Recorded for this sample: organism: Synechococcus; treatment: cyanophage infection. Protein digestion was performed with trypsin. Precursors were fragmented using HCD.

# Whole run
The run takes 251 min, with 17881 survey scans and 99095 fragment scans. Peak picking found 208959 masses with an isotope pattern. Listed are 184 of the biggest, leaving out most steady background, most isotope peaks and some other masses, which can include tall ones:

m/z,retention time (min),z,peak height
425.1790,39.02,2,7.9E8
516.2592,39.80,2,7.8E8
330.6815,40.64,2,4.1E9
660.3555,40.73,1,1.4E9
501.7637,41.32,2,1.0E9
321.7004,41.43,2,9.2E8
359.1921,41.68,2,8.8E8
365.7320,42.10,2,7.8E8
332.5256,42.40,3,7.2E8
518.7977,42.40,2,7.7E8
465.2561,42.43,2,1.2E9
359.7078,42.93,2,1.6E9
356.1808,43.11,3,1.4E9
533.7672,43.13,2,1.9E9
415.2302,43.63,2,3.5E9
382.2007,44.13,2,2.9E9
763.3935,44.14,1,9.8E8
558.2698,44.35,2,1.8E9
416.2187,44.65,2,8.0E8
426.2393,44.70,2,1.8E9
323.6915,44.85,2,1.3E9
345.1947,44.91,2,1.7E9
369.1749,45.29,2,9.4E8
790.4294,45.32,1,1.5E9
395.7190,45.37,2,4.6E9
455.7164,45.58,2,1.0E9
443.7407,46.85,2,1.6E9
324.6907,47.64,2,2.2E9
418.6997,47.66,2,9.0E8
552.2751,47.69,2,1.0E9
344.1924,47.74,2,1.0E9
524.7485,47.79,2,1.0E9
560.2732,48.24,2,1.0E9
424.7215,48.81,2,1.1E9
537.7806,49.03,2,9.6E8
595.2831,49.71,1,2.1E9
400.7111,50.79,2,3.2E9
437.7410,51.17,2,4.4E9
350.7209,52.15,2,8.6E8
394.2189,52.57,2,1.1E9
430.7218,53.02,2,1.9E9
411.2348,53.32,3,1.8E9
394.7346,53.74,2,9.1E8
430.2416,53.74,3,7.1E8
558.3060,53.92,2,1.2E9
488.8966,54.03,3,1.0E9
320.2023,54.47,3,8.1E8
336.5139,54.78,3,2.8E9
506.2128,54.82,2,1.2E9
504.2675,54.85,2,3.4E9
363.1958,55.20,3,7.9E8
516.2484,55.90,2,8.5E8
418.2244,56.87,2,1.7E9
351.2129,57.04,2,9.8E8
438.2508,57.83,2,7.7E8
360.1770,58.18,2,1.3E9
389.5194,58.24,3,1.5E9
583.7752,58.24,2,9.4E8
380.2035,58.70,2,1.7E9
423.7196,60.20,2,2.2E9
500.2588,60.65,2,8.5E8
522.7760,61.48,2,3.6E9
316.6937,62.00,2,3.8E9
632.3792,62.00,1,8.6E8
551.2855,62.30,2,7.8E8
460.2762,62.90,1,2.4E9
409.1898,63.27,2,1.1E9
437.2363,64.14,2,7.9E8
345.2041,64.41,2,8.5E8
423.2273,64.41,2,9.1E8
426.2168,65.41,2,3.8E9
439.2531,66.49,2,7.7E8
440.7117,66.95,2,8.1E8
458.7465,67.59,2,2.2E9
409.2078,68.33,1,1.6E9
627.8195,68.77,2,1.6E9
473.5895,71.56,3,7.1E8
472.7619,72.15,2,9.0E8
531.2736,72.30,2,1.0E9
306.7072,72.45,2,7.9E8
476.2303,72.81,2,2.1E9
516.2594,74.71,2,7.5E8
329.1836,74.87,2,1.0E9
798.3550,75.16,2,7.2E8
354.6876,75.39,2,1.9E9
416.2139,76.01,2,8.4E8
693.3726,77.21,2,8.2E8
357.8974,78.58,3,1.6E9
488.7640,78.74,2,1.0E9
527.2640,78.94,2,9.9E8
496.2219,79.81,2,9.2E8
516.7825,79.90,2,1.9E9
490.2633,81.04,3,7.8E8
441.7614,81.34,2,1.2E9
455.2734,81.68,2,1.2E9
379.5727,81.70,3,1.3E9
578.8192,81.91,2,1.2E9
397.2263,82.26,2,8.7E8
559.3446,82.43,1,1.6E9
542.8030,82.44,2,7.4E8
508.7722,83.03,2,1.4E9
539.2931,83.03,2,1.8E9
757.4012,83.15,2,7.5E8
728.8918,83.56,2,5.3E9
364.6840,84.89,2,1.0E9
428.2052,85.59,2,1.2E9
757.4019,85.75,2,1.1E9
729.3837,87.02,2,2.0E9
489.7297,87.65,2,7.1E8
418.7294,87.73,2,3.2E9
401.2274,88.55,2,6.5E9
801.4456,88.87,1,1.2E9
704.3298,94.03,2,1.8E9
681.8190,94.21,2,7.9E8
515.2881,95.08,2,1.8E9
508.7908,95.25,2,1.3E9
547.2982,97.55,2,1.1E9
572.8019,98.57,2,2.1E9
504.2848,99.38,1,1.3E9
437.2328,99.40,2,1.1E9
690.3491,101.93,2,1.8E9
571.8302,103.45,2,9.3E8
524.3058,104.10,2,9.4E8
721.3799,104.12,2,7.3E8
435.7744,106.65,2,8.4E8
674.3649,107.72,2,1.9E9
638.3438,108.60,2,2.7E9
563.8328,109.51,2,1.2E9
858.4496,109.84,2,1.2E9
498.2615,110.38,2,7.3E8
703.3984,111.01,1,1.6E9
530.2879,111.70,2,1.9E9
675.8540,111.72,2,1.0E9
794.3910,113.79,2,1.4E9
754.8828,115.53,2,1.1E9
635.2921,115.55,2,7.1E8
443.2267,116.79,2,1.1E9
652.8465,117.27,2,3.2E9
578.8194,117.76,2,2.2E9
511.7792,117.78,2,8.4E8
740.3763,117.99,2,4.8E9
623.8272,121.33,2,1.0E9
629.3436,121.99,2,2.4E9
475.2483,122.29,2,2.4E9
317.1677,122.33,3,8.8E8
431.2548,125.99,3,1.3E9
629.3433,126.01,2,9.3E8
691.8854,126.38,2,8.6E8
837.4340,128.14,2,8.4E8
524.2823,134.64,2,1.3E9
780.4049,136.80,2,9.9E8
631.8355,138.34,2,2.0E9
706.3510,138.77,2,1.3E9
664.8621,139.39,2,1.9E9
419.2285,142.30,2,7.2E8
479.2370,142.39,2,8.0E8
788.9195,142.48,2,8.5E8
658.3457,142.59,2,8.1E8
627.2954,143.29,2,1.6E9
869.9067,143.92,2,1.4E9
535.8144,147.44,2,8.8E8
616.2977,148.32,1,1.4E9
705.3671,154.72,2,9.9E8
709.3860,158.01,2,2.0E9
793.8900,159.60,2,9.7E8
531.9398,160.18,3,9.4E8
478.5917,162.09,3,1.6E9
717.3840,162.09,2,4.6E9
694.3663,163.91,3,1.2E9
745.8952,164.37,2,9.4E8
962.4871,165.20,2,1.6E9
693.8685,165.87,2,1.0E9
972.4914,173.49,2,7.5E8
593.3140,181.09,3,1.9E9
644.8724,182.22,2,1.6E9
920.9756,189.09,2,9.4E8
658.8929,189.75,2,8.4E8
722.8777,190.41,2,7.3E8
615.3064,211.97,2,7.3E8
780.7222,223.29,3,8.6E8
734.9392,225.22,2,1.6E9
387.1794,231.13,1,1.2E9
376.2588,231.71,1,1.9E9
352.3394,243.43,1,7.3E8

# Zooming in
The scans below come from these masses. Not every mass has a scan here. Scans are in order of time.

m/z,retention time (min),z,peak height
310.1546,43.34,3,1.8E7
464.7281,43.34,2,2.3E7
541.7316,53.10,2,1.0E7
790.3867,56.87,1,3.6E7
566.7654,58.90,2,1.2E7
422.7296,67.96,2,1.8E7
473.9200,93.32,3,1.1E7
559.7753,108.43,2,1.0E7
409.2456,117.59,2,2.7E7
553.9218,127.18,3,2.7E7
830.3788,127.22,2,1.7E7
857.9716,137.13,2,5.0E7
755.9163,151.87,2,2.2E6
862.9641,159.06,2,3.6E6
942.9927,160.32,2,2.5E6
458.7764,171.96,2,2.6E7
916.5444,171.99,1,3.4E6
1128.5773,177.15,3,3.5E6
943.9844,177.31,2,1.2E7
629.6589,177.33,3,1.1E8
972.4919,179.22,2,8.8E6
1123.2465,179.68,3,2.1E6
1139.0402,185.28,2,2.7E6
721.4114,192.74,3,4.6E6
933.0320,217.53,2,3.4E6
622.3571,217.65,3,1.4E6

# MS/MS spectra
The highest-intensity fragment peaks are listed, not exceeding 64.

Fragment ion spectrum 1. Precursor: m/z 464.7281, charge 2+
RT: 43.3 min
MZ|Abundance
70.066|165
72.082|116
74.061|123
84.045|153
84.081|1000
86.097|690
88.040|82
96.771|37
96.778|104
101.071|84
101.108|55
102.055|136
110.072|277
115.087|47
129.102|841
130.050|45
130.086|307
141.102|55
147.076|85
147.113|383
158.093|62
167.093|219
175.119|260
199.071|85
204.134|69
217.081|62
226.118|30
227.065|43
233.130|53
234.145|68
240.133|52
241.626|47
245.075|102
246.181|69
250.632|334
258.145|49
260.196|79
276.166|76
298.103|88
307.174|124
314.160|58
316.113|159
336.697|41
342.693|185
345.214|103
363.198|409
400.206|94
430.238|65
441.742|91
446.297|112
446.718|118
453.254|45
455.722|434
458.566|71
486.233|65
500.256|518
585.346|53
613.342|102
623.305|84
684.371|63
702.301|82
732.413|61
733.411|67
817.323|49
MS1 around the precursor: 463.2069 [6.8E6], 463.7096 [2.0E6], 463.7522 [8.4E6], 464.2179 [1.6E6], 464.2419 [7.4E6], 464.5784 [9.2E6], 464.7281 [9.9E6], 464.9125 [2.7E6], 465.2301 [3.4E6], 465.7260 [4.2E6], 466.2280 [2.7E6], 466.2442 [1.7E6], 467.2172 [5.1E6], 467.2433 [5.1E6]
Best hit: EDALHSTR
How sure: confident, 99%
Ions assigned: 175.119: y1 +R, 276.166: y2 +T, 363.198: y3 +S, 500.256: y4 +H, 250.632: y4^2+, 613.342: y5 +L, 307.174: y5^2+, 684.371: y6 +A, 342.693: y6^2+, 400.206: y7^2+ +D, 245.075: b2 +ED, 316.113: b3 +A, 158.093: y1-NH3, 241.626: y4-H2O^2+, 227.065: b2-H2O, 298.103: b3-H2O, 102.055: a1, 217.081: a2, 455.722: p-H2O^2+, 74.061: Imm-T, 84.045: Imm-E-H2O, 86.097: Imm-L/I, 88.040: Imm-D, 110.072: Imm-H

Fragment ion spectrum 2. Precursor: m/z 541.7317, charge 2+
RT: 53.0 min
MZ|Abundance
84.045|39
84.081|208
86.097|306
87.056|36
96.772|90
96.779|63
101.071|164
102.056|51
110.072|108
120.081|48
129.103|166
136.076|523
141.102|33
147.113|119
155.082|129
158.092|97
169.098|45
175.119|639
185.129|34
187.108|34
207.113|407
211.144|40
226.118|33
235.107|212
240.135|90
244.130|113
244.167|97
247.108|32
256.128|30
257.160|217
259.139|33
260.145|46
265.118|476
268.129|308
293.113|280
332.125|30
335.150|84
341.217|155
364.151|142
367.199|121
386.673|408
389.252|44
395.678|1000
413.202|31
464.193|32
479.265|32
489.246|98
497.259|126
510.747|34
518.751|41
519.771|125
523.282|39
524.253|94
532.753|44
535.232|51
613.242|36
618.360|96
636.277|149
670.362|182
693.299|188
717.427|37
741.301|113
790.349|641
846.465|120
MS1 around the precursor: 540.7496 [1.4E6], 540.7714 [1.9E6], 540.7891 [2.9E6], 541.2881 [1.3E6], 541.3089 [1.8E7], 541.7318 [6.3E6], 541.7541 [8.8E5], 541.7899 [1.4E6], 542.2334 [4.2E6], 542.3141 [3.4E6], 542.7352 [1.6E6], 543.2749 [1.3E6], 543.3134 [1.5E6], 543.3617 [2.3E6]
Best hit: YEPGTAEC(+57.02)R
How sure: confident, 99%
Ions assigned: 175.119: y1 +R, 335.150: y2 +C(+57.02), 464.193: y3 +E, 535.232: y4 +A, 636.277: y5 +T, 693.299: y6 +G, 790.349: y7 +P, 395.678: y7^2+, 293.113: b2 +YE, 158.092: y1-NH3, 386.673: y7-H2O^2+, 265.118: a2, 155.082: PG internal, 256.128: PGT internal, 84.045: Imm-E-H2O, 102.056: Imm-E, 136.076: Imm-Y

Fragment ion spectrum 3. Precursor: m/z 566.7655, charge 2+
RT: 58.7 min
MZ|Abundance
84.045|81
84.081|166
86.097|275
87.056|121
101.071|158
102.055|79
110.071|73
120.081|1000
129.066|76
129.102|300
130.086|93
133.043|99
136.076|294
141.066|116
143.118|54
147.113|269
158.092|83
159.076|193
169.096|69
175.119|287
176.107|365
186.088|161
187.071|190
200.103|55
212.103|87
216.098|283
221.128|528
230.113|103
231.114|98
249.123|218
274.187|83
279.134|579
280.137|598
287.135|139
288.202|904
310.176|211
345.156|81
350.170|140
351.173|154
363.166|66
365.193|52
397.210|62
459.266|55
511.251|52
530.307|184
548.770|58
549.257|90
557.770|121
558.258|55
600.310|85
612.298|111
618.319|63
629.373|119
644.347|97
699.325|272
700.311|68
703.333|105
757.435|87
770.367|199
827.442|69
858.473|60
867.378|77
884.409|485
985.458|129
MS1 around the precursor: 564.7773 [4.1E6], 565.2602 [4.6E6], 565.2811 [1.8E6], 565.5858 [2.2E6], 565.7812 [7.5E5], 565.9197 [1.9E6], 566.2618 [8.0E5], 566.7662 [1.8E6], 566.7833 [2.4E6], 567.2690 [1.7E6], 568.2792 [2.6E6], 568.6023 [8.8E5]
Best hit: FTNASTNSYK
How sure: confident, 99%
Ions assigned: 147.113: y1 +K, 310.176: y2 +Y, 397.210: y3 +S, 511.251: y4 +N, 612.298: y5 +T, 699.325: y6 +S, 350.170: y6^2+, 770.367: y7 +A, 884.409: y8 +N, 985.458: y9 +T, 249.123: b2 +FT, 363.166: b3 +N, 129.102: y1-H2O, 130.086: y1-NH3, 867.378: y8-NH3, 231.114: b2-H2O, 345.156: b3-H2O, 221.128: a2, 558.258: p-NH3^2+, 287.135: TNA internal, 84.081: Imm-K-NH3, 87.056: Imm-N, 120.081: Imm-F, 136.076: Imm-Y

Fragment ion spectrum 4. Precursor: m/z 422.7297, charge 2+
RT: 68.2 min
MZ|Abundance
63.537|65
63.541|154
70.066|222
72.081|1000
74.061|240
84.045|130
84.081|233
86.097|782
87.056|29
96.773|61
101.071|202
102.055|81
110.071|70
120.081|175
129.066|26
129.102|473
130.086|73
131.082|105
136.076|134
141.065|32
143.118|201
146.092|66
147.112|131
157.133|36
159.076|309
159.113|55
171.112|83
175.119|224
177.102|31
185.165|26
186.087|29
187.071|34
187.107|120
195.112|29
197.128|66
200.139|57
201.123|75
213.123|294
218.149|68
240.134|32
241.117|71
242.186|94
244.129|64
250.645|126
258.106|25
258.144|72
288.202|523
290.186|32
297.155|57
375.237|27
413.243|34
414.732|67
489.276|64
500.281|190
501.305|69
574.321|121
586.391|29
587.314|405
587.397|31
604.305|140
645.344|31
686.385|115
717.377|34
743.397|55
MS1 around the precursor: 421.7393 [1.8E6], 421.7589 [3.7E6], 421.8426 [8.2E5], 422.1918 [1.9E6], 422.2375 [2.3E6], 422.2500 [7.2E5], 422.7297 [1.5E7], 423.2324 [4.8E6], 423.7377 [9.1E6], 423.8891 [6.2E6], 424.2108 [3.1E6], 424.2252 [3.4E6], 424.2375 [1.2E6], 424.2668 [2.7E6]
Best hit: TGVSPDIR
How sure: confident, 99%
Ions assigned: 175.119: y1 +R, 288.202: y2 +I, 500.281: y4 +PD, 250.645: y4^2+, 587.314: y5 +S, 686.385: y6 +V, 743.397: y7 +G, 159.076: b2 +TG, 258.144: b3 +V, 141.065: b2-H2O, 240.134: b3-H2O, 74.061: a1, 131.082: a2, 159.113: VS-CO internal, 187.107: VS internal, 244.129: GVS internal, 70.066: Imm-P, 72.081: Imm-V, 86.097: Imm-L/I

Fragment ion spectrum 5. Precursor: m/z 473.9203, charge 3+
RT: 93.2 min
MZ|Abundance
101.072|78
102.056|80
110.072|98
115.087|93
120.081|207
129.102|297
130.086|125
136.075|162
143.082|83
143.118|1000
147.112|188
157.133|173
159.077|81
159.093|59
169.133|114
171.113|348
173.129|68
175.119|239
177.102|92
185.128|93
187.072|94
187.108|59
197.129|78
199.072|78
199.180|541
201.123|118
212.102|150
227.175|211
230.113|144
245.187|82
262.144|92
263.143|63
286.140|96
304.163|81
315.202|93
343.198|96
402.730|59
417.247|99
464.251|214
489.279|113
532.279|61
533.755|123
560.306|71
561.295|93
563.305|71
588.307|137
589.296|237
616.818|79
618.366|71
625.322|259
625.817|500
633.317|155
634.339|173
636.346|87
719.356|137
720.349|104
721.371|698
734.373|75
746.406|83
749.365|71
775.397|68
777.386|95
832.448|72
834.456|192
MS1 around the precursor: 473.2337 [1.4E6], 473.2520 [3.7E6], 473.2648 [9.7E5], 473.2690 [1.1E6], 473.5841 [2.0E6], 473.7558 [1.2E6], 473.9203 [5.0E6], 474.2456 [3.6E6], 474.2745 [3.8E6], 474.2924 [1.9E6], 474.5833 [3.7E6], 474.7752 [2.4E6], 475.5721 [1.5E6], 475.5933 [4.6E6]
Best hit: no peptide assigned

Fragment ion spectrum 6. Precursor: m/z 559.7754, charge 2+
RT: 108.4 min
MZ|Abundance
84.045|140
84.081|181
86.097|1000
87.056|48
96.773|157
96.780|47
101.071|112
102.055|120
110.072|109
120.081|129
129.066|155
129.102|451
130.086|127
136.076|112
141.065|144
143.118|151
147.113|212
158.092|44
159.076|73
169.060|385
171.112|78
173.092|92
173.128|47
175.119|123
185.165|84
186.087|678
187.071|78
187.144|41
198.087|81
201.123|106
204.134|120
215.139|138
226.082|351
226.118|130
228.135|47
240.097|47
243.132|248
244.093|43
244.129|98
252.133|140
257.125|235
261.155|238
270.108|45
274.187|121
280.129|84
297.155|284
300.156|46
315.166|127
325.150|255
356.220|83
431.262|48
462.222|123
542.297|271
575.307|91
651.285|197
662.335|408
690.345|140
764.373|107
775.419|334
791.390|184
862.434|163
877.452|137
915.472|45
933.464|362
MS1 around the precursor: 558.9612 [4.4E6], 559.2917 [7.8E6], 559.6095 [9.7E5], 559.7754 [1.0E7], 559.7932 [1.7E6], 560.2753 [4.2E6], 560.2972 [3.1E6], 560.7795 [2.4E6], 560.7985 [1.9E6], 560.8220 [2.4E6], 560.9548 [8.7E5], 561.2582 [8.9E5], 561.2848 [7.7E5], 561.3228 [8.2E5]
Best hit: GQAATEDWIK
How sure: confident, 99%
Ions assigned: 147.113: y1 +K, 690.345: y5, 791.390: y6 +T, 862.434: y7 +A, 933.464: y8 +A, 186.087: b2 +GQ, 257.125: b3 +A, 129.102: y1-H2O, 130.086: y1-NH3, 169.060: b2-NH3, 240.097: b3-NH3, 158.092: a2, 226.118: AAT-H2O internal, 244.129: AAT internal, 84.045: Imm-E-H2O, 84.081: Imm-K-NH3, 86.097: Imm-L/I, 101.071: Imm-Q, 102.055: Imm-E

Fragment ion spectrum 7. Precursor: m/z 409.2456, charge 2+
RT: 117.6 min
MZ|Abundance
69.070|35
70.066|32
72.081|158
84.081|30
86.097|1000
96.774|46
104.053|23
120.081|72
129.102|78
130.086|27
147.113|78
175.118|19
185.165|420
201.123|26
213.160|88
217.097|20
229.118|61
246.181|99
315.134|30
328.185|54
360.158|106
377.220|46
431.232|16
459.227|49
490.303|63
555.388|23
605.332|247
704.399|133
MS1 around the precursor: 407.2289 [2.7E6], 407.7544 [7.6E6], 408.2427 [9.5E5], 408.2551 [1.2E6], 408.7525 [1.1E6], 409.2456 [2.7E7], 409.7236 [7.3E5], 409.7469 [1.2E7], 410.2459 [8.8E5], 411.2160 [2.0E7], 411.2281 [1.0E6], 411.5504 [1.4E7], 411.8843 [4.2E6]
Best hit: IVDLMVK
How sure: confident, 99%
Ions assigned: 147.113: y1 +K, 246.181: y2 +V, 377.220: y3 +M, 490.303: y4 +L, 605.332: y5 +D, 704.399: y6 +V, 213.160: b2 +IV, 328.185: b3 +D, 129.102: y1-H2O, 130.086: y1-NH3, 185.165: a2, 201.123: DL-CO internal, 229.118: DL internal, 360.158: DLM internal, 459.227: VDLM internal, 72.081: Imm-V, 84.081: Imm-K-NH3, 86.097: Imm-L/I, 104.053: Imm-M

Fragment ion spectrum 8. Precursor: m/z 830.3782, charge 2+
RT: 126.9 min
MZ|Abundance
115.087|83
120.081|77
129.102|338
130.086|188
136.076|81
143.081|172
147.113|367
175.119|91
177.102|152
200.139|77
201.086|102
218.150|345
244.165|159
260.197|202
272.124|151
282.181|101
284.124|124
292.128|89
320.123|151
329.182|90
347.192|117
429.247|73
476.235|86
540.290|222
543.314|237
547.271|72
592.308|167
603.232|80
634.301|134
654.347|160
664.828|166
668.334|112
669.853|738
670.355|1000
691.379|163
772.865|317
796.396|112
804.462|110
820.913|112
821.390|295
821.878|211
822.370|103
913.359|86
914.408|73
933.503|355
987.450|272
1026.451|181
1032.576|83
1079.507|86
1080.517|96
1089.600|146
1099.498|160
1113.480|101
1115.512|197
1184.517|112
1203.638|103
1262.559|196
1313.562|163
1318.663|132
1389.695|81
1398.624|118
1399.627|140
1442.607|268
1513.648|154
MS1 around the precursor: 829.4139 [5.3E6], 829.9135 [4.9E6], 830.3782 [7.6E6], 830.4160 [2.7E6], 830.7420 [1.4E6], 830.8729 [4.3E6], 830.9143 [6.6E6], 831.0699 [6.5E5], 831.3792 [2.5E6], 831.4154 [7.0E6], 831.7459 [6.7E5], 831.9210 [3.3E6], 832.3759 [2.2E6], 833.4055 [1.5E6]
Best hit: DTDRDYFLSAEEAK
How sure: confident, 99%
Ions assigned: 147.113: y1 +K, 218.150: y2 +A, 347.192: y3 +E, 476.235: y4 +E, 547.271: y5 +A, 634.301: y6 +S, 664.828: y11^2+, 772.865: y13^2+ +TD, 603.232: b5, 913.359: b7 +YF, 1026.451: b8 +L, 1113.480: b9 +S, 1184.517: b10 +A, 1313.562: b11 +E, 1442.607: b12 +E, 1513.648: b13 +A, 129.102: y1-H2O, 130.086: y1-NH3, 200.139: y2-H2O, 329.182: y3-H2O, 120.081: Imm-F, 136.076: Imm-Y

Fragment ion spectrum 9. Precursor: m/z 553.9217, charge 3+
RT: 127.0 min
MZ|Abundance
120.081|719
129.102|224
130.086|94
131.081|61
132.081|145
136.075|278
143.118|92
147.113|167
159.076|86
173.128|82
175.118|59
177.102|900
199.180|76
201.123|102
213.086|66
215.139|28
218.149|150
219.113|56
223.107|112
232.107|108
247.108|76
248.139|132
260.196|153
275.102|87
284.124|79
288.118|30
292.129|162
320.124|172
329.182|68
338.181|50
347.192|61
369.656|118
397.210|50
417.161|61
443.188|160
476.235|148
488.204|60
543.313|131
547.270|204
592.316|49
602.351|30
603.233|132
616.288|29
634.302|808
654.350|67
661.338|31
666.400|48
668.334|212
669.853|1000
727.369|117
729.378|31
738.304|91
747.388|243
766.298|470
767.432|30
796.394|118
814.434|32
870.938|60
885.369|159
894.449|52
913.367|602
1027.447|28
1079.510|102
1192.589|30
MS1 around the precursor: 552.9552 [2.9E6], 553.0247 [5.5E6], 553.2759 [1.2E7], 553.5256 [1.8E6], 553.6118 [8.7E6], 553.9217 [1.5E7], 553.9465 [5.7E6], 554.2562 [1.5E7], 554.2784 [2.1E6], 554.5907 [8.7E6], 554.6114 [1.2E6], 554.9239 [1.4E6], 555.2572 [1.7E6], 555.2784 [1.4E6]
The same neutral mass as scan 8, in a different charge state and at about the same time. The peaks in common include scan 8's b5, b7, y1, y2, y3, y4, y5 and y6.
Best hit: DTDRDYFLSAEEAK
How sure: confident, 99%
Ions assigned: 147.113: y1 +K, 218.149: y2 +A, 347.192: y3 +E, 476.235: y4 +E, 547.270: y5 +A, 634.302: y6 +S, 747.388: y7 +L, 894.449: y8 +F, 488.204: b4, 603.233: b5 +D, 766.298: b6 +Y, 913.367: b7 +F, 129.102: y1-H2O, 130.086: y1-NH3, 201.123: y2-NH3, 329.182: y3-H2O, 616.288: y6-H2O, 729.378: y7-H2O, 738.304: a6, 885.369: a7, 131.081: SA-CO internal, 159.076: SA internal, 288.118: SAE internal, 417.161: SAEE internal, 120.081: Imm-F, 136.075: Imm-Y

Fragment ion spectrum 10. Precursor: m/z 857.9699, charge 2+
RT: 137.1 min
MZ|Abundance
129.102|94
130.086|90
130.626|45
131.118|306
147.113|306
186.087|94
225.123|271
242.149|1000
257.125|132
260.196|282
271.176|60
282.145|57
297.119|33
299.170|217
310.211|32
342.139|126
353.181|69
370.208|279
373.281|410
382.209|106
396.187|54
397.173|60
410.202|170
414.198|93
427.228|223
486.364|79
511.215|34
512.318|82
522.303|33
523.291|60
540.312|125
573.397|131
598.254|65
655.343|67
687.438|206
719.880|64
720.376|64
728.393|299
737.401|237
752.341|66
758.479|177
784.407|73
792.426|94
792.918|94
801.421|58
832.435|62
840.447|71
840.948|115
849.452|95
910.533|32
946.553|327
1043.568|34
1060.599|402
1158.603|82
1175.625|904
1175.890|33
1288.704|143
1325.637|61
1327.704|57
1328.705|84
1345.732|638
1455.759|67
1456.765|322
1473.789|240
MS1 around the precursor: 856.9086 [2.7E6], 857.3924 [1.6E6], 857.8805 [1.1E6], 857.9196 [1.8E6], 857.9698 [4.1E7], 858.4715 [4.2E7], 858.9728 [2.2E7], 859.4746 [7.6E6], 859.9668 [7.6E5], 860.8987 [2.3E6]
Best hit: LQQGIDNSTANSILIK
How sure: confident, 99%
Ions assigned: 147.113: y1 +K, 260.196: y2 +I, 373.281: y3 +L, 486.364: y4 +I, 573.397: y5 +S, 687.438: y6 +N, 758.479: y7 +A, 946.553: y9 +ST, 1060.599: y10 +N, 1175.625: y11 +D, 1288.704: y12 +I, 1345.732: y13 +G, 1473.789: y14 +Q, 737.401: y14^2+, 801.421: y15^2+ +Q, 242.149: b2 +LQ, 370.208: b3 +Q, 427.228: b4 +G, 540.312: b5 +I, 655.343: b6 +D, 129.102: y1-H2O, 130.086: y1-NH3, 1043.568: y10-NH3, 1158.603: y11-NH3, 1328.705: y13-NH3, 1456.765: y14-NH3, 728.393: y14-H2O^2+, 792.426: y15-H2O^2+, 792.918: y15-NH3^2+, 225.123: b2-NH3, 353.181: b3-NH3, 410.202: b4-NH3, 522.303: b5-H2O, 523.291: b5-NH3, 1325.637: b13-NH3, 512.318: a5, 849.452: p-NH3^2+, 186.087: QG internal, 257.125: QQ internal, 299.170: QGI internal, 414.198: QGID internal

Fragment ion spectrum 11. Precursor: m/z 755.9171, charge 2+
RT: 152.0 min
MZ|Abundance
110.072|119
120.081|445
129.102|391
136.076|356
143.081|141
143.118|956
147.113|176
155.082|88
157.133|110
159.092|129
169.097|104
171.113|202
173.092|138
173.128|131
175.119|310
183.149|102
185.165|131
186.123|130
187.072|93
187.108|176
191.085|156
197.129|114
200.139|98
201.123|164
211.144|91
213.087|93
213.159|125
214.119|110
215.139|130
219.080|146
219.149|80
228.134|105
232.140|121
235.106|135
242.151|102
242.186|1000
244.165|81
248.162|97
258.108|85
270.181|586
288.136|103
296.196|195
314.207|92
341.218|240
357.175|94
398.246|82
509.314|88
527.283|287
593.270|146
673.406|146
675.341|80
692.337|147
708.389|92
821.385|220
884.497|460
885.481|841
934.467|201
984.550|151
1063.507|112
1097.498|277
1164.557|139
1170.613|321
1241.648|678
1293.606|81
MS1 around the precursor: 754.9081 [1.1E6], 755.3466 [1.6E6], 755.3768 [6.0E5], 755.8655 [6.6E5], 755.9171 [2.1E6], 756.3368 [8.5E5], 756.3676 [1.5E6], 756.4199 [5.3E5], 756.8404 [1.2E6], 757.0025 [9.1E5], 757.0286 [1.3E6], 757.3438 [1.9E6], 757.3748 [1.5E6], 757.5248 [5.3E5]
Best hit: (+57.02)-IVAGEVPDSLQGLR
How sure: probable, 85%
Ions assigned: 175.119: y1 +R, 673.406: y6, 885.481: y8 +PD, 984.550: y9 +V, 1170.613: y11 +GE, 1241.648: y12 +A, 171.113: b1 +(+57.02)-I, 270.181: b2 +V, 341.218: b3 +A, 398.246: b4 +G, 527.283: b5 +E, 143.118: a1, 242.186: a2, 173.128: SL-CO internal, 187.072: GE internal, 197.129: VP internal, 201.123: SL internal, 213.087: PD internal, 228.134: VAG internal, 242.151: LQ internal, 258.108: AGE internal, 357.175: VAGE internal

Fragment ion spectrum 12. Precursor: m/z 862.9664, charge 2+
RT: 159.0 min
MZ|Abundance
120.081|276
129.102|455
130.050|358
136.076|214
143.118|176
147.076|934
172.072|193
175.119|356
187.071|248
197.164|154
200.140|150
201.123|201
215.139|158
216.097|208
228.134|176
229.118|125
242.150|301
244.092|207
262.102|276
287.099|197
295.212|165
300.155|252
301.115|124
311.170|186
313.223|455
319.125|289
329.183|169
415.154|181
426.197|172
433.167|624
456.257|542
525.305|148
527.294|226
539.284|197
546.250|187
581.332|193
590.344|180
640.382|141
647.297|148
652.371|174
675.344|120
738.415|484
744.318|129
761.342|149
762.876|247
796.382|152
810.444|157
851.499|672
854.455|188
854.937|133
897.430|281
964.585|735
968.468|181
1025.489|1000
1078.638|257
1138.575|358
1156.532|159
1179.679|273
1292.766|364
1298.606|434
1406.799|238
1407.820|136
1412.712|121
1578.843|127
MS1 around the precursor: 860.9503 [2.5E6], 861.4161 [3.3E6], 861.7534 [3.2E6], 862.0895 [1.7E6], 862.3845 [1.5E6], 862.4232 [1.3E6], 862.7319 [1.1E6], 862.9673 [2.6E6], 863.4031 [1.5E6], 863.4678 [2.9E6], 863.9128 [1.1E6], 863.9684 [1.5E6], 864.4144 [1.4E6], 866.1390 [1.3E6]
Best hit: KALPDGGVIINTLNGDQ
How sure: confident, 99%
Ions assigned: 147.076: y1 +Q, 262.102: y2 +D, 319.125: y3 +G, 433.167: y4 +N, 546.250: y5 +L, 647.297: y6 +T, 761.342: y7 +N, 1412.712: y14, 200.140: b2 +KA, 313.223: b3 +L, 525.305: b5 +PD, 738.415: b8 +GGV, 851.499: b9 +I, 964.585: b10 +I, 1078.638: b11 +N, 1179.679: b12 +T, 590.344: b12^2+, 1292.766: b13 +L, 1406.799: b14 +N, 1578.843: b16 +GD, 130.050: y1-NH3, 244.092: y2-H2O, 301.115: y3-H2O, 415.154: y4-H2O, 744.318: y7-NH3, 1298.606: y13-NH3, 295.212: b3-H2O, 581.332: b12-H2O^2+, 854.455: p-NH3^2+, 172.072: NG internal, 215.139: TL internal, 216.097: NT internal, 228.134: IN internal, 287.099: NGD internal, 311.170: INT-H2O internal, 329.183: INT internal, 426.197: PDGGV internal, 539.284: PDGGVI internal

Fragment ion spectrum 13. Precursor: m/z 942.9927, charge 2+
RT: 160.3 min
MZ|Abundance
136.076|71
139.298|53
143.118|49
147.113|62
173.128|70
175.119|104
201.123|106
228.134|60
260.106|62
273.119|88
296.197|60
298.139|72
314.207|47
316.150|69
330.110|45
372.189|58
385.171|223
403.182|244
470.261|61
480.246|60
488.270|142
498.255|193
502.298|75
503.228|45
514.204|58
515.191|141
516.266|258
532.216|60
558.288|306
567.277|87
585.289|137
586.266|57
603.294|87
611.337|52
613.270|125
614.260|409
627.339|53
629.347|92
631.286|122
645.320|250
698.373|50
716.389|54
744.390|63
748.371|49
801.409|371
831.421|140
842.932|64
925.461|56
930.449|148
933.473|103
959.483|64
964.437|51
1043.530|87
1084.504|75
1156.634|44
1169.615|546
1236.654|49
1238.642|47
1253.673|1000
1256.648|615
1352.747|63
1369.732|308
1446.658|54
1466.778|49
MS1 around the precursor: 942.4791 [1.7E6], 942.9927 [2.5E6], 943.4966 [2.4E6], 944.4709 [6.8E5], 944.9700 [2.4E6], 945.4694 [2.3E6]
Best hit: ISDSIISPLQSVSPGGAEK
How sure: probable, 90%
Ions assigned: 147.113: y1 +K, 558.288: y6, 645.320: y7 +S, 744.390: y8 +V, 831.421: y9 +S, 959.483: y10 +Q, 480.246: y10^2+, 1169.615: y12 +PL, 1256.648: y13 +S, 1369.732: y14 +I, 201.123: b2 +IS, 316.150: b3 +D, 403.182: b4 +S, 516.266: b5 +I, 629.347: b6 +I, 716.389: b7 +S, 1238.642: y13-H2O, 298.139: b3-H2O, 385.171: b4-H2O, 498.255: b5-H2O, 611.337: b6-H2O, 698.373: b7-H2O, 173.128: a2, 488.270: a5, 296.197: SII-H2O internal, 314.207: SII internal

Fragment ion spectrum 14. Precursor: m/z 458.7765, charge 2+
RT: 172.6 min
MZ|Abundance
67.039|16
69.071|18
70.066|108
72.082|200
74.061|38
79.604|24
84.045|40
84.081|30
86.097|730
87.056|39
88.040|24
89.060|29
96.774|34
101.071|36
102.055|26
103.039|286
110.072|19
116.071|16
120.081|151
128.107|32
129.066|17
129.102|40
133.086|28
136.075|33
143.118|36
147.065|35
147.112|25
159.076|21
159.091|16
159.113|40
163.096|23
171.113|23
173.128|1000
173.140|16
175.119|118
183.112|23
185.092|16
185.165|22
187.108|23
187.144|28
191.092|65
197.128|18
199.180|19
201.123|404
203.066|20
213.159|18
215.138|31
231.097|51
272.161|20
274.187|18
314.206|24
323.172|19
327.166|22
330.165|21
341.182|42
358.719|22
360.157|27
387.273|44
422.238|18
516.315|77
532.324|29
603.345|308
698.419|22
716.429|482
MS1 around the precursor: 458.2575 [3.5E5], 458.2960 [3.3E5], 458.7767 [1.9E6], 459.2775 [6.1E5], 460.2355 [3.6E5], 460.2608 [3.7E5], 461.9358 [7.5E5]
Best hit: SILSELVR
How sure: probable, 95%
Ions assigned: 175.119: y1 +R, 274.187: y2 +V, 387.273: y3 +L, 516.315: y4 +E, 603.345: y5 +S, 716.429: y6 +L, 358.719: y6^2+, 201.123: b2 +SI, 314.206: b3 +L, 698.419: y6-H2O, 183.112: b2-H2O, 173.128: a2, 185.165: LV-CO internal, 213.159: LV internal, 330.165: LSE internal, 72.082: Imm-V, 84.045: Imm-E-H2O, 86.097: Imm-L/I, 102.055: Imm-E

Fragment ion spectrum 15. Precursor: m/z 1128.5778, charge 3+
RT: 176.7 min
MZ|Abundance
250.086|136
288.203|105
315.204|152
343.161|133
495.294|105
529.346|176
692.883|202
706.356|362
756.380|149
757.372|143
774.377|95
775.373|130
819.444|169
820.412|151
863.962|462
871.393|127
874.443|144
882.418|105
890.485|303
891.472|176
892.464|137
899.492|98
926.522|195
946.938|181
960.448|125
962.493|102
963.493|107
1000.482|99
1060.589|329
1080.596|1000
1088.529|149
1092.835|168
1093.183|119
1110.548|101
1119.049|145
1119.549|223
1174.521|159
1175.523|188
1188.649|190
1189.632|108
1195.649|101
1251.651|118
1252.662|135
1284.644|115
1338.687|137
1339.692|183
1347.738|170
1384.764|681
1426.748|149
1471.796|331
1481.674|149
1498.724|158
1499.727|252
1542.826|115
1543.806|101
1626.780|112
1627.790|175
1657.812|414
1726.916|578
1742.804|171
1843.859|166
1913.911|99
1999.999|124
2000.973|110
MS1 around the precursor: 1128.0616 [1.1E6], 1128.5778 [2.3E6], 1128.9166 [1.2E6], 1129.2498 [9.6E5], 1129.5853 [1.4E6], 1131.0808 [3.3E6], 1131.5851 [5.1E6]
Best hit: SAASGSAGGGSVAKPVSNTAP(+15.99)AASPVQGIALGMIETR
How sure: possible, 40%
Ions assigned: 706.356: y6, 819.444: y7 +L, 890.485: y8 +A, 1060.589: y10 +GI, 1188.649: y11 +Q, 1384.764: y13 +PV, 692.883: y13^2+, 1471.796: y14 +S, 1542.826: y15 +A, 1726.916: y17 +P(+15.99)A, 863.962: y17^2+, 899.492: y18^2+ +A, 1426.748: y30^2+, 960.448: b13, 1088.529: b14 +K, 1284.644: b16 +PV, 1657.812: b20, 1999.999: b24, 1000.482: b24^2+, 1339.692: b31^2+, 871.393: b12-H2O, 820.412: b20-H2O^2+, 343.161: P(+15.99)AAS internal, 495.294: PVQGI internal

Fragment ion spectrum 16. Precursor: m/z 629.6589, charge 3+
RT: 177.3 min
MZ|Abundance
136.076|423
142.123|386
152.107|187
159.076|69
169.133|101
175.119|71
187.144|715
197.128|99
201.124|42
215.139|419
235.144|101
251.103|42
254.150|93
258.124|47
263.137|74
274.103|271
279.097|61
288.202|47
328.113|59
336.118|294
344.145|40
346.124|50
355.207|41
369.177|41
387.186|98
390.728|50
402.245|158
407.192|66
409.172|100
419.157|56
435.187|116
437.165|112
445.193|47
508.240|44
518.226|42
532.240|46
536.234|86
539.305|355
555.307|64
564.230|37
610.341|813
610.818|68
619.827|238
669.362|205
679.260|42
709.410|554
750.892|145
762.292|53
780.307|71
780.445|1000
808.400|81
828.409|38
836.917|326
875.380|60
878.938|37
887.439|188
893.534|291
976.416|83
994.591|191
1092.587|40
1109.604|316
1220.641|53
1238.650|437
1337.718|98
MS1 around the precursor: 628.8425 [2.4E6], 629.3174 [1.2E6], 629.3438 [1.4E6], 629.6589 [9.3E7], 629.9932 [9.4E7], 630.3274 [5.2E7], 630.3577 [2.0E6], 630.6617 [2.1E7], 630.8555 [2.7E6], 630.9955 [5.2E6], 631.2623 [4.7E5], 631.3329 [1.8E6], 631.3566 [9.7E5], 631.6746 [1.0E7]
Best hit: LTGDYVEDTIAVAHNLR
How sure: confident, 99%
Ions assigned: 175.119: y1 +R, 288.202: y2 +L, 402.245: y3 +N, 539.305: y4 +H, 610.341: y5 +A, 709.410: y6 +V, 355.207: y6^2+, 780.445: y7 +A, 390.728: y7^2+, 893.534: y8 +I, 1109.604: y10 +DT, 555.307: y10^2+, 1238.650: y11 +E, 619.827: y11^2+, 1337.718: y12 +V, 669.362: y12^2+, 750.892: y13^2+ +Y, 808.400: y14^2+ +D, 836.917: y15^2+ +G, 887.439: y16^2+ +T, 215.139: b2 +LT, 387.186: b4 +GD, 1092.587: y10-NH3, 1220.641: y11-H2O, 610.818: y11-H2O^2+, 828.409: y15-NH3^2+, 197.128: b2-H2O, 254.150: b3-H2O, 369.177: b4-H2O, 532.240: b5-H2O, 875.380: b8-H2O, 976.416: b9-H2O, 187.144: a2, 159.076: TG internal, 235.144: YV-CO internal, 251.103: DY-CO internal, 263.137: YV internal, 274.103: TGD internal, 279.097: DY internal, 328.113: EDT-H2O internal, 336.118: GDY internal, 344.145: VED internal, 346.124: EDT internal, 435.187: GDYV internal, 437.165: TGDY internal, 445.193: VEDT internal, 136.076: Imm-Y

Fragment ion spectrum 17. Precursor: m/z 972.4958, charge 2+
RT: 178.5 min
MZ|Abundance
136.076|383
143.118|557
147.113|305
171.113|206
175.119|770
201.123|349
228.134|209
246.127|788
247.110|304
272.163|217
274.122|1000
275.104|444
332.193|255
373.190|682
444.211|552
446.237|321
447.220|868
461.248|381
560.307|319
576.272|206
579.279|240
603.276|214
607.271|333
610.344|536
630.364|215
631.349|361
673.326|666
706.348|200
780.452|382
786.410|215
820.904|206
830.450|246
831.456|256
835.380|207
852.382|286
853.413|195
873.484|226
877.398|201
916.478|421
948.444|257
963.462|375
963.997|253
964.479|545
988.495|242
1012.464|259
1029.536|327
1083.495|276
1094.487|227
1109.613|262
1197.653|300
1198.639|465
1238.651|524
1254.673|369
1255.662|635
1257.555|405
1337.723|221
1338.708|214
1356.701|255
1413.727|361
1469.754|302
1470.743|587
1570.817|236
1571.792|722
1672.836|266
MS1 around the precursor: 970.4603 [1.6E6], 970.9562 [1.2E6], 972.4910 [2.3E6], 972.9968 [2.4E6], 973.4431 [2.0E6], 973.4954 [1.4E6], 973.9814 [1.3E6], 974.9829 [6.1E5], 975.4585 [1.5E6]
Relative to scan 16, this peptide measures about 57.02 Da heavier. The peaks in common include that scan's y1, y5, y7, y10, y11 and y12. Moved by the same mass: scan 16's b2 to 272.163, b4 to 444.211.
Best hit: (+57.02)-LTGDYVEDTIAVAHNLR
How sure: probable, 85%
Ions assigned: 175.119: y1 +R, 610.344: y5, 780.452: y7 +AV, 1109.613: y10 +DTI, 1238.651: y11 +E, 1337.723: y12 +V, 1672.836: y15 +GDY, 171.113: b1 +(+57.02)-L, 272.163: b2 +T, 444.211: b4 +GD, 607.271: b5 +Y, 706.348: b6 +V, 835.380: b7 +E, 143.118: a1, 579.279: a5, 963.997: p-NH3^2+, 136.076: Imm-Y

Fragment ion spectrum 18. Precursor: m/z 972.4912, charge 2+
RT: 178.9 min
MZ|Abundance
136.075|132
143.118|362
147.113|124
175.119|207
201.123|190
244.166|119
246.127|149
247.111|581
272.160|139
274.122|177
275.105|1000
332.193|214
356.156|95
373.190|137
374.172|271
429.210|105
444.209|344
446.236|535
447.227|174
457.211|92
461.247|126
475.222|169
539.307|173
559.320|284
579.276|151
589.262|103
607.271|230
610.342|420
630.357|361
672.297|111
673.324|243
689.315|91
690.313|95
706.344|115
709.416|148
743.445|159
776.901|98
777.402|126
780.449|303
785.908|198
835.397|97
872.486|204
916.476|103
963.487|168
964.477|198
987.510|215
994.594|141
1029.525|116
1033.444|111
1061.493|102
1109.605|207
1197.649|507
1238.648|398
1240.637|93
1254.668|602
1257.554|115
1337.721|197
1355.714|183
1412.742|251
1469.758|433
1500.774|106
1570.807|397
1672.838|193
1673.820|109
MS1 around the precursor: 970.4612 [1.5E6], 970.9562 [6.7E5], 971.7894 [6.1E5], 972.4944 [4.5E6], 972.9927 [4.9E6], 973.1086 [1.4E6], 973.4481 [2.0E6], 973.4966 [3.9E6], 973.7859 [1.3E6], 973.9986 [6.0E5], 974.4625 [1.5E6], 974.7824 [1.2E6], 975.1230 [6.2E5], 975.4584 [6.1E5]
The same precursor as scan 17 and at about the same time. The peaks in common include scan 17's b7, y1, y5, y7, y10, y11, y12 and y15.
Best hit: (+57.02)-LTGDYVEDTIAVAHNLR
How sure: possible, 60%
Alternative assignments: LTGD(+57.02)YVEDTIAVAHNLR [unlikely, 10%]
Ions assigned (best match): 175.119: y1 +R, 539.307: y4 +HNL, 610.342: y5 +A, 709.416: y6 +V, 780.449: y7 +A, 994.594: y9 +TI, 1109.605: y10 +D, 1238.648: y11 +E, 1337.721: y12 +V, 1500.774: y13 +Y, 1672.838: y15 +GD, 272.160: b2 +(+57.02)-LT, 444.209: b4 +GD, 607.271: b5 +Y, 706.344: b6 +V, 835.397: b7 +E, 589.262: b5-H2O, 1033.444: b9-H2O, 143.118: a1, 244.166: a2, 579.276: a5, 963.487: p-H2O^2+, 136.075: Imm-Y

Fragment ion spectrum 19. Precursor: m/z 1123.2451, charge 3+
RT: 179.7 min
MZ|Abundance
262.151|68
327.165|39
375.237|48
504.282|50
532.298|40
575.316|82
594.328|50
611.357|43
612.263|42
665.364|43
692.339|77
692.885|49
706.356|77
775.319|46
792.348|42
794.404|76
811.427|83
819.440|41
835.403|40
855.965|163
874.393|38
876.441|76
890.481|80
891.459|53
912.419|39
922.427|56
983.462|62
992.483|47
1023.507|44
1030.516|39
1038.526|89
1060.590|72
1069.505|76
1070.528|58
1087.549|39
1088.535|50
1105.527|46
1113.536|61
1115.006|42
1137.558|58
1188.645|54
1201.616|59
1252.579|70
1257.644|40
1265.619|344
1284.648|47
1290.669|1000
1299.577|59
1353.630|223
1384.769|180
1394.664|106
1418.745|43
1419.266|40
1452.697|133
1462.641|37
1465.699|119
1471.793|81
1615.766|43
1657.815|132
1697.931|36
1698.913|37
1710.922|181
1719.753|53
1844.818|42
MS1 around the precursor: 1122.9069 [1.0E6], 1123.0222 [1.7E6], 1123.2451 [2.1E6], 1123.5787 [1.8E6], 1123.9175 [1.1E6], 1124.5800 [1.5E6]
Best hit: SAASGSAGGGSVAKPVSNTAPAASPVQGIALGMIETR
How sure: probable, 90%
Ions assigned: 706.356: y6, 819.440: y7 +L, 890.481: y8 +A, 1060.590: y10 +GI, 1188.645: y11 +Q, 1384.769: y13 +PV, 692.885: y13^2+, 1471.793: y14 +S, 1710.922: y17 +PAA, 855.965: y17^2+, 1418.745: y30^2+, 1088.535: b14, 1284.648: b16 +PV, 1657.815: b20, 992.483: b24^2+, 1070.528: b14-H2O, 327.165: PAAS internal

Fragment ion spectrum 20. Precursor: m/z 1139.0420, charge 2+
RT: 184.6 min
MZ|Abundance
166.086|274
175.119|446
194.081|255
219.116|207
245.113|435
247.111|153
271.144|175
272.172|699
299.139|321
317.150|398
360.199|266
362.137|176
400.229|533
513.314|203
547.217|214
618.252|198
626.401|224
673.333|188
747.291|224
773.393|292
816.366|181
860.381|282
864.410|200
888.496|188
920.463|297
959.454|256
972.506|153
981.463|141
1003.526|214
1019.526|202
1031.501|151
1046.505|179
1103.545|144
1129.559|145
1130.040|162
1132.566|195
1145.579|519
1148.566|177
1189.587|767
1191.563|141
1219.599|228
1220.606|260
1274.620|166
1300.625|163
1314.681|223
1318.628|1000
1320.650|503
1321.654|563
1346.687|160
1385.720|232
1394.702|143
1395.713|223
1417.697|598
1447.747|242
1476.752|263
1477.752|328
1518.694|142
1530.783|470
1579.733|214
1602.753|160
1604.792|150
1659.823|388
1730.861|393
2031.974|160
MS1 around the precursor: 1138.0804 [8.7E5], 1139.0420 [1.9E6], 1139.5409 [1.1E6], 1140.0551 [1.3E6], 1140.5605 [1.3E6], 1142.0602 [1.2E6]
Best hit: M(+15.99)VDGQAELVEGEDFDLIQPR
How sure: confident, 99%
Ions assigned: 175.119: y1 +R, 272.172: y2 +P, 400.229: y3 +Q, 513.314: y4 +I, 626.401: y5 +L, 888.496: y7 +FD, 1003.526: y8 +D, 1132.566: y9 +E, 1189.587: y10 +G, 1318.628: y11 +E, 1417.697: y12 +V, 1530.783: y13 +L, 1659.823: y14 +E, 1730.861: y15 +A, 247.111: b2 +M(+15.99)V, 362.137: b3 +D, 547.217: b5 +GQ, 618.252: b6 +A, 747.291: b7 +E, 860.381: b8 +L, 959.454: b9 +V, 1300.625: y11-H2O, 219.116: a2, 1130.040: p-H2O^2+

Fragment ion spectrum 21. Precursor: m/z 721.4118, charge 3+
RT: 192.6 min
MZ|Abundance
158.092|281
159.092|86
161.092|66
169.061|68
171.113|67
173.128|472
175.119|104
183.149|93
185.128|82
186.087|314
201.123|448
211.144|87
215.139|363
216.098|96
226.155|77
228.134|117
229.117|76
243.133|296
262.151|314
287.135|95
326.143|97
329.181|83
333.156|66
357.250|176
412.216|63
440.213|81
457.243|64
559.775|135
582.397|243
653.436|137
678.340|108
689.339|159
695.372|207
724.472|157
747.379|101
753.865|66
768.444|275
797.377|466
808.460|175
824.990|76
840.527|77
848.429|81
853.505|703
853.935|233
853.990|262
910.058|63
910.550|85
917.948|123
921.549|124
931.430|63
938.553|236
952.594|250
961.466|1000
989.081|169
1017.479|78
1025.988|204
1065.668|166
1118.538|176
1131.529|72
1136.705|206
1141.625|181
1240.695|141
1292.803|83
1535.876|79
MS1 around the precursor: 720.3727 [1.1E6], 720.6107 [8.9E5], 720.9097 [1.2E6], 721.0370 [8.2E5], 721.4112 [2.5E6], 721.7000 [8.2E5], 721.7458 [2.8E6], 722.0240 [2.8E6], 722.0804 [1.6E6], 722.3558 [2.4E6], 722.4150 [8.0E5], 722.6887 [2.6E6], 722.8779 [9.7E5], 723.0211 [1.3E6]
Best hit: NATGLGLGDAK(+27.99)ALVEAAPKPIK
How sure: probable, 90%
Ions assigned: 357.250: y3 +PIK, 582.397: y5 +PK, 653.436: y6 +A, 724.472: y7 +A, 853.505: y8 +E, 952.594: y9 +V, 1065.668: y10 +L, 1136.705: y11 +A, 1292.803: y12 +K(+27.99), 1535.876: y15 +GDA, 768.444: y15^2+, 824.990: y16^2+ +L, 938.553: y19^2+ +GLG, 989.081: y20^2+ +T, 186.087: b2 +NA, 287.135: b3 +T, 457.243: b5 +GL, 169.061: b2-NH3, 326.143: b4-H2O, 440.213: b5-NH3, 158.092: a2, 228.134: GLG internal, 329.181: TGLG internal

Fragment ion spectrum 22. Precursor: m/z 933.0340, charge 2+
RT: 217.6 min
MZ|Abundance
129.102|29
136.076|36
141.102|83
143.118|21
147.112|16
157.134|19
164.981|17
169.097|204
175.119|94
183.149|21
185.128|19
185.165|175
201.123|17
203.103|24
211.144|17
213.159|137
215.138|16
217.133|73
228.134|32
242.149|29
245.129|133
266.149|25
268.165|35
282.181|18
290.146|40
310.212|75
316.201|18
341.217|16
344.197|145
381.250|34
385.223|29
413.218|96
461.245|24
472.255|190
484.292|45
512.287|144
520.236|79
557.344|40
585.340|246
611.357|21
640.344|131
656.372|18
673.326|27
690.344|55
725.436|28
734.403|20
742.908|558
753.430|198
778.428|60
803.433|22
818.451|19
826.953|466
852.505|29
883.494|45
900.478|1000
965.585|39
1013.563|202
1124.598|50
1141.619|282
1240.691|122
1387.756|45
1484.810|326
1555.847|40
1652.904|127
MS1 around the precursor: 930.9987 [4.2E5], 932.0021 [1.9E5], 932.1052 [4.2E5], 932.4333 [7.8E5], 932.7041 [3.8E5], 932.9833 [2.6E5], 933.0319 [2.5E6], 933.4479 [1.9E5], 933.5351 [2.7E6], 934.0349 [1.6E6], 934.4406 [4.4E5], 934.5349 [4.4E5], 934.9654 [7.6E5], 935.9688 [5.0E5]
Best hit: VIPAPFVQIPLGITEDR
How sure: confident, 99%
Ions assigned: 175.119: y1 +R, 290.146: y2 +D, 520.236: y4 +TE, 690.344: y6 +GI, 803.433: y7 +L, 900.478: y8 +P, 1013.563: y9 +I, 1141.619: y10 +Q, 1240.691: y11 +V, 1387.756: y12 +F, 1484.810: y13 +P, 742.908: y13^2+, 1555.847: y14 +A, 778.428: y14^2+, 1652.904: y15 +P, 826.953: y15^2+, 883.494: y16^2+ +I, 213.159: b2 +VI, 310.212: b3 +P, 381.250: b4 +A, 852.505: b8, 965.585: b9 +I, 1124.598: y10-NH3, 185.165: a2, 141.102: PA-CO internal, 169.097: PA internal, 183.149: IP-CO internal, 211.144: IP internal, 215.138: IT internal, 217.133: PF-CO internal, 228.134: VQ internal, 242.149: QI internal, 245.129: PF internal, 266.149: PAP internal, 268.165: PLG internal, 282.181: IPA internal, 341.217: VQI internal, 344.197: PFV internal, 413.218: PAPF internal, 472.255: PFVQ internal, 512.287: PAPFV internal, 585.340: PFVQI internal, 640.344: PAPFVQ internal

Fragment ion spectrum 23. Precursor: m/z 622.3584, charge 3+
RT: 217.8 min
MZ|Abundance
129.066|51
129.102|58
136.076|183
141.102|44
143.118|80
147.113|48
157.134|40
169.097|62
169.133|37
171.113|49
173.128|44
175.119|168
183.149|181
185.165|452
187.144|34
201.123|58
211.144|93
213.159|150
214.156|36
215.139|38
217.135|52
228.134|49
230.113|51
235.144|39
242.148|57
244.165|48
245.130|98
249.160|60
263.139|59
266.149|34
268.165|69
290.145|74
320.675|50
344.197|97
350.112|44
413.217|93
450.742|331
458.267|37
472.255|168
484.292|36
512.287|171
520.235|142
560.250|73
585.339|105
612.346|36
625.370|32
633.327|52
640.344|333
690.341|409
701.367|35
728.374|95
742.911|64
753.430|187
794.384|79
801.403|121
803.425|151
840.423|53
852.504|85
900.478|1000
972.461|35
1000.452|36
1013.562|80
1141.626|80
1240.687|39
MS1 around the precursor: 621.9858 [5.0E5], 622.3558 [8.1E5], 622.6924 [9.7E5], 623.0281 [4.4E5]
Same neutral mass as scan 22, in a different charge state and at about the same time. Shared peaks include that scan's y4, y6, y7, y8, y9, y10, y11 and y13^2+.
Best hit: VIPAPFVQIPLGITEDR
How sure: confident, 99%
Ions assigned: 175.119: y1 +R, 290.145: y2 +D, 520.235: y4 +TE, 690.341: y6 +GI, 803.425: y7 +L, 900.478: y8 +P, 450.742: y8^2+, 1013.562: y9 +I, 1141.626: y10 +Q, 1240.687: y11 +V, 742.911: y13^2+ +PF, 213.159: b2 +VI, 625.370: b6, 852.504: b8 +VQ, 185.165: a2, 141.102: PA-CO internal, 143.118: LG-CO internal, 169.097: PA internal, 171.113: LG internal, 183.149: IP-CO internal, 187.144: IT-CO internal, 211.144: IP internal, 214.156: QI-CO internal, 215.139: IT internal, 217.135: PF-CO internal, 228.134: VQ internal, 242.148: QI internal, 245.130: PF internal, 266.149: PAP internal, 268.165: PLG internal, 344.197: PFV internal, 413.217: PAPF internal, 472.255: PFVQ internal, 512.287: PAPFV internal, 585.339: PFVQI internal, 640.344: PAPFVQ internal

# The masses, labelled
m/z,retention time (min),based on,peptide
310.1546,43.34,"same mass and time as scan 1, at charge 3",EDALHSTR
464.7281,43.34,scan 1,EDALHSTR
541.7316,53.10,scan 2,YEPGTAEC(+57.02)R
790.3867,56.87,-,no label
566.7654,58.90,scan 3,FTNASTNSYK
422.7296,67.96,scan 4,TGVSPDIR
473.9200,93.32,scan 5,no label
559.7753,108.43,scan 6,GQAATEDWIK
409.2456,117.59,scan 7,IVDLMVK
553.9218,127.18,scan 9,DTDRDYFLSAEEAK
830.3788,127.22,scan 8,DTDRDYFLSAEEAK
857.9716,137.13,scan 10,LQQGIDNSTANSILIK
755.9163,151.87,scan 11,(+57.02)-IVAGEVPDSLQGLR
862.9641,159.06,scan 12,KALPDGGVIINTLNGDQ
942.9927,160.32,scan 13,ISDSIISPLQSVSPGGAEK
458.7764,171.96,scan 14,SILSELVR
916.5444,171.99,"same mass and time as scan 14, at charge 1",SILSELVR
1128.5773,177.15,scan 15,SAASGSAGGGSVAKPVSNTAP(+15.99)AASPVQGIALGMIETR (only a guess)
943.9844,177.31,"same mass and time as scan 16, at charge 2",LTGDYVEDTIAVAHNLR
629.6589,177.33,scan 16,LTGDYVEDTIAVAHNLR
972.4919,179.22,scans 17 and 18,(+57.02)-LTGDYVEDTIAVAHNLR
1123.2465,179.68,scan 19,SAASGSAGGGSVAKPVSNTAPAASPVQGIALGMIETR
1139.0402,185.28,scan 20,M(+15.99)VDGQAELVEGEDFDLIQPR
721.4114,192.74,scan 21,NATGLGLGDAK(+27.99)ALVEAAPKPIK
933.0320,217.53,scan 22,VIPAPFVQIPLGITEDR
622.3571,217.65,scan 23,VIPAPFVQIPLGITEDR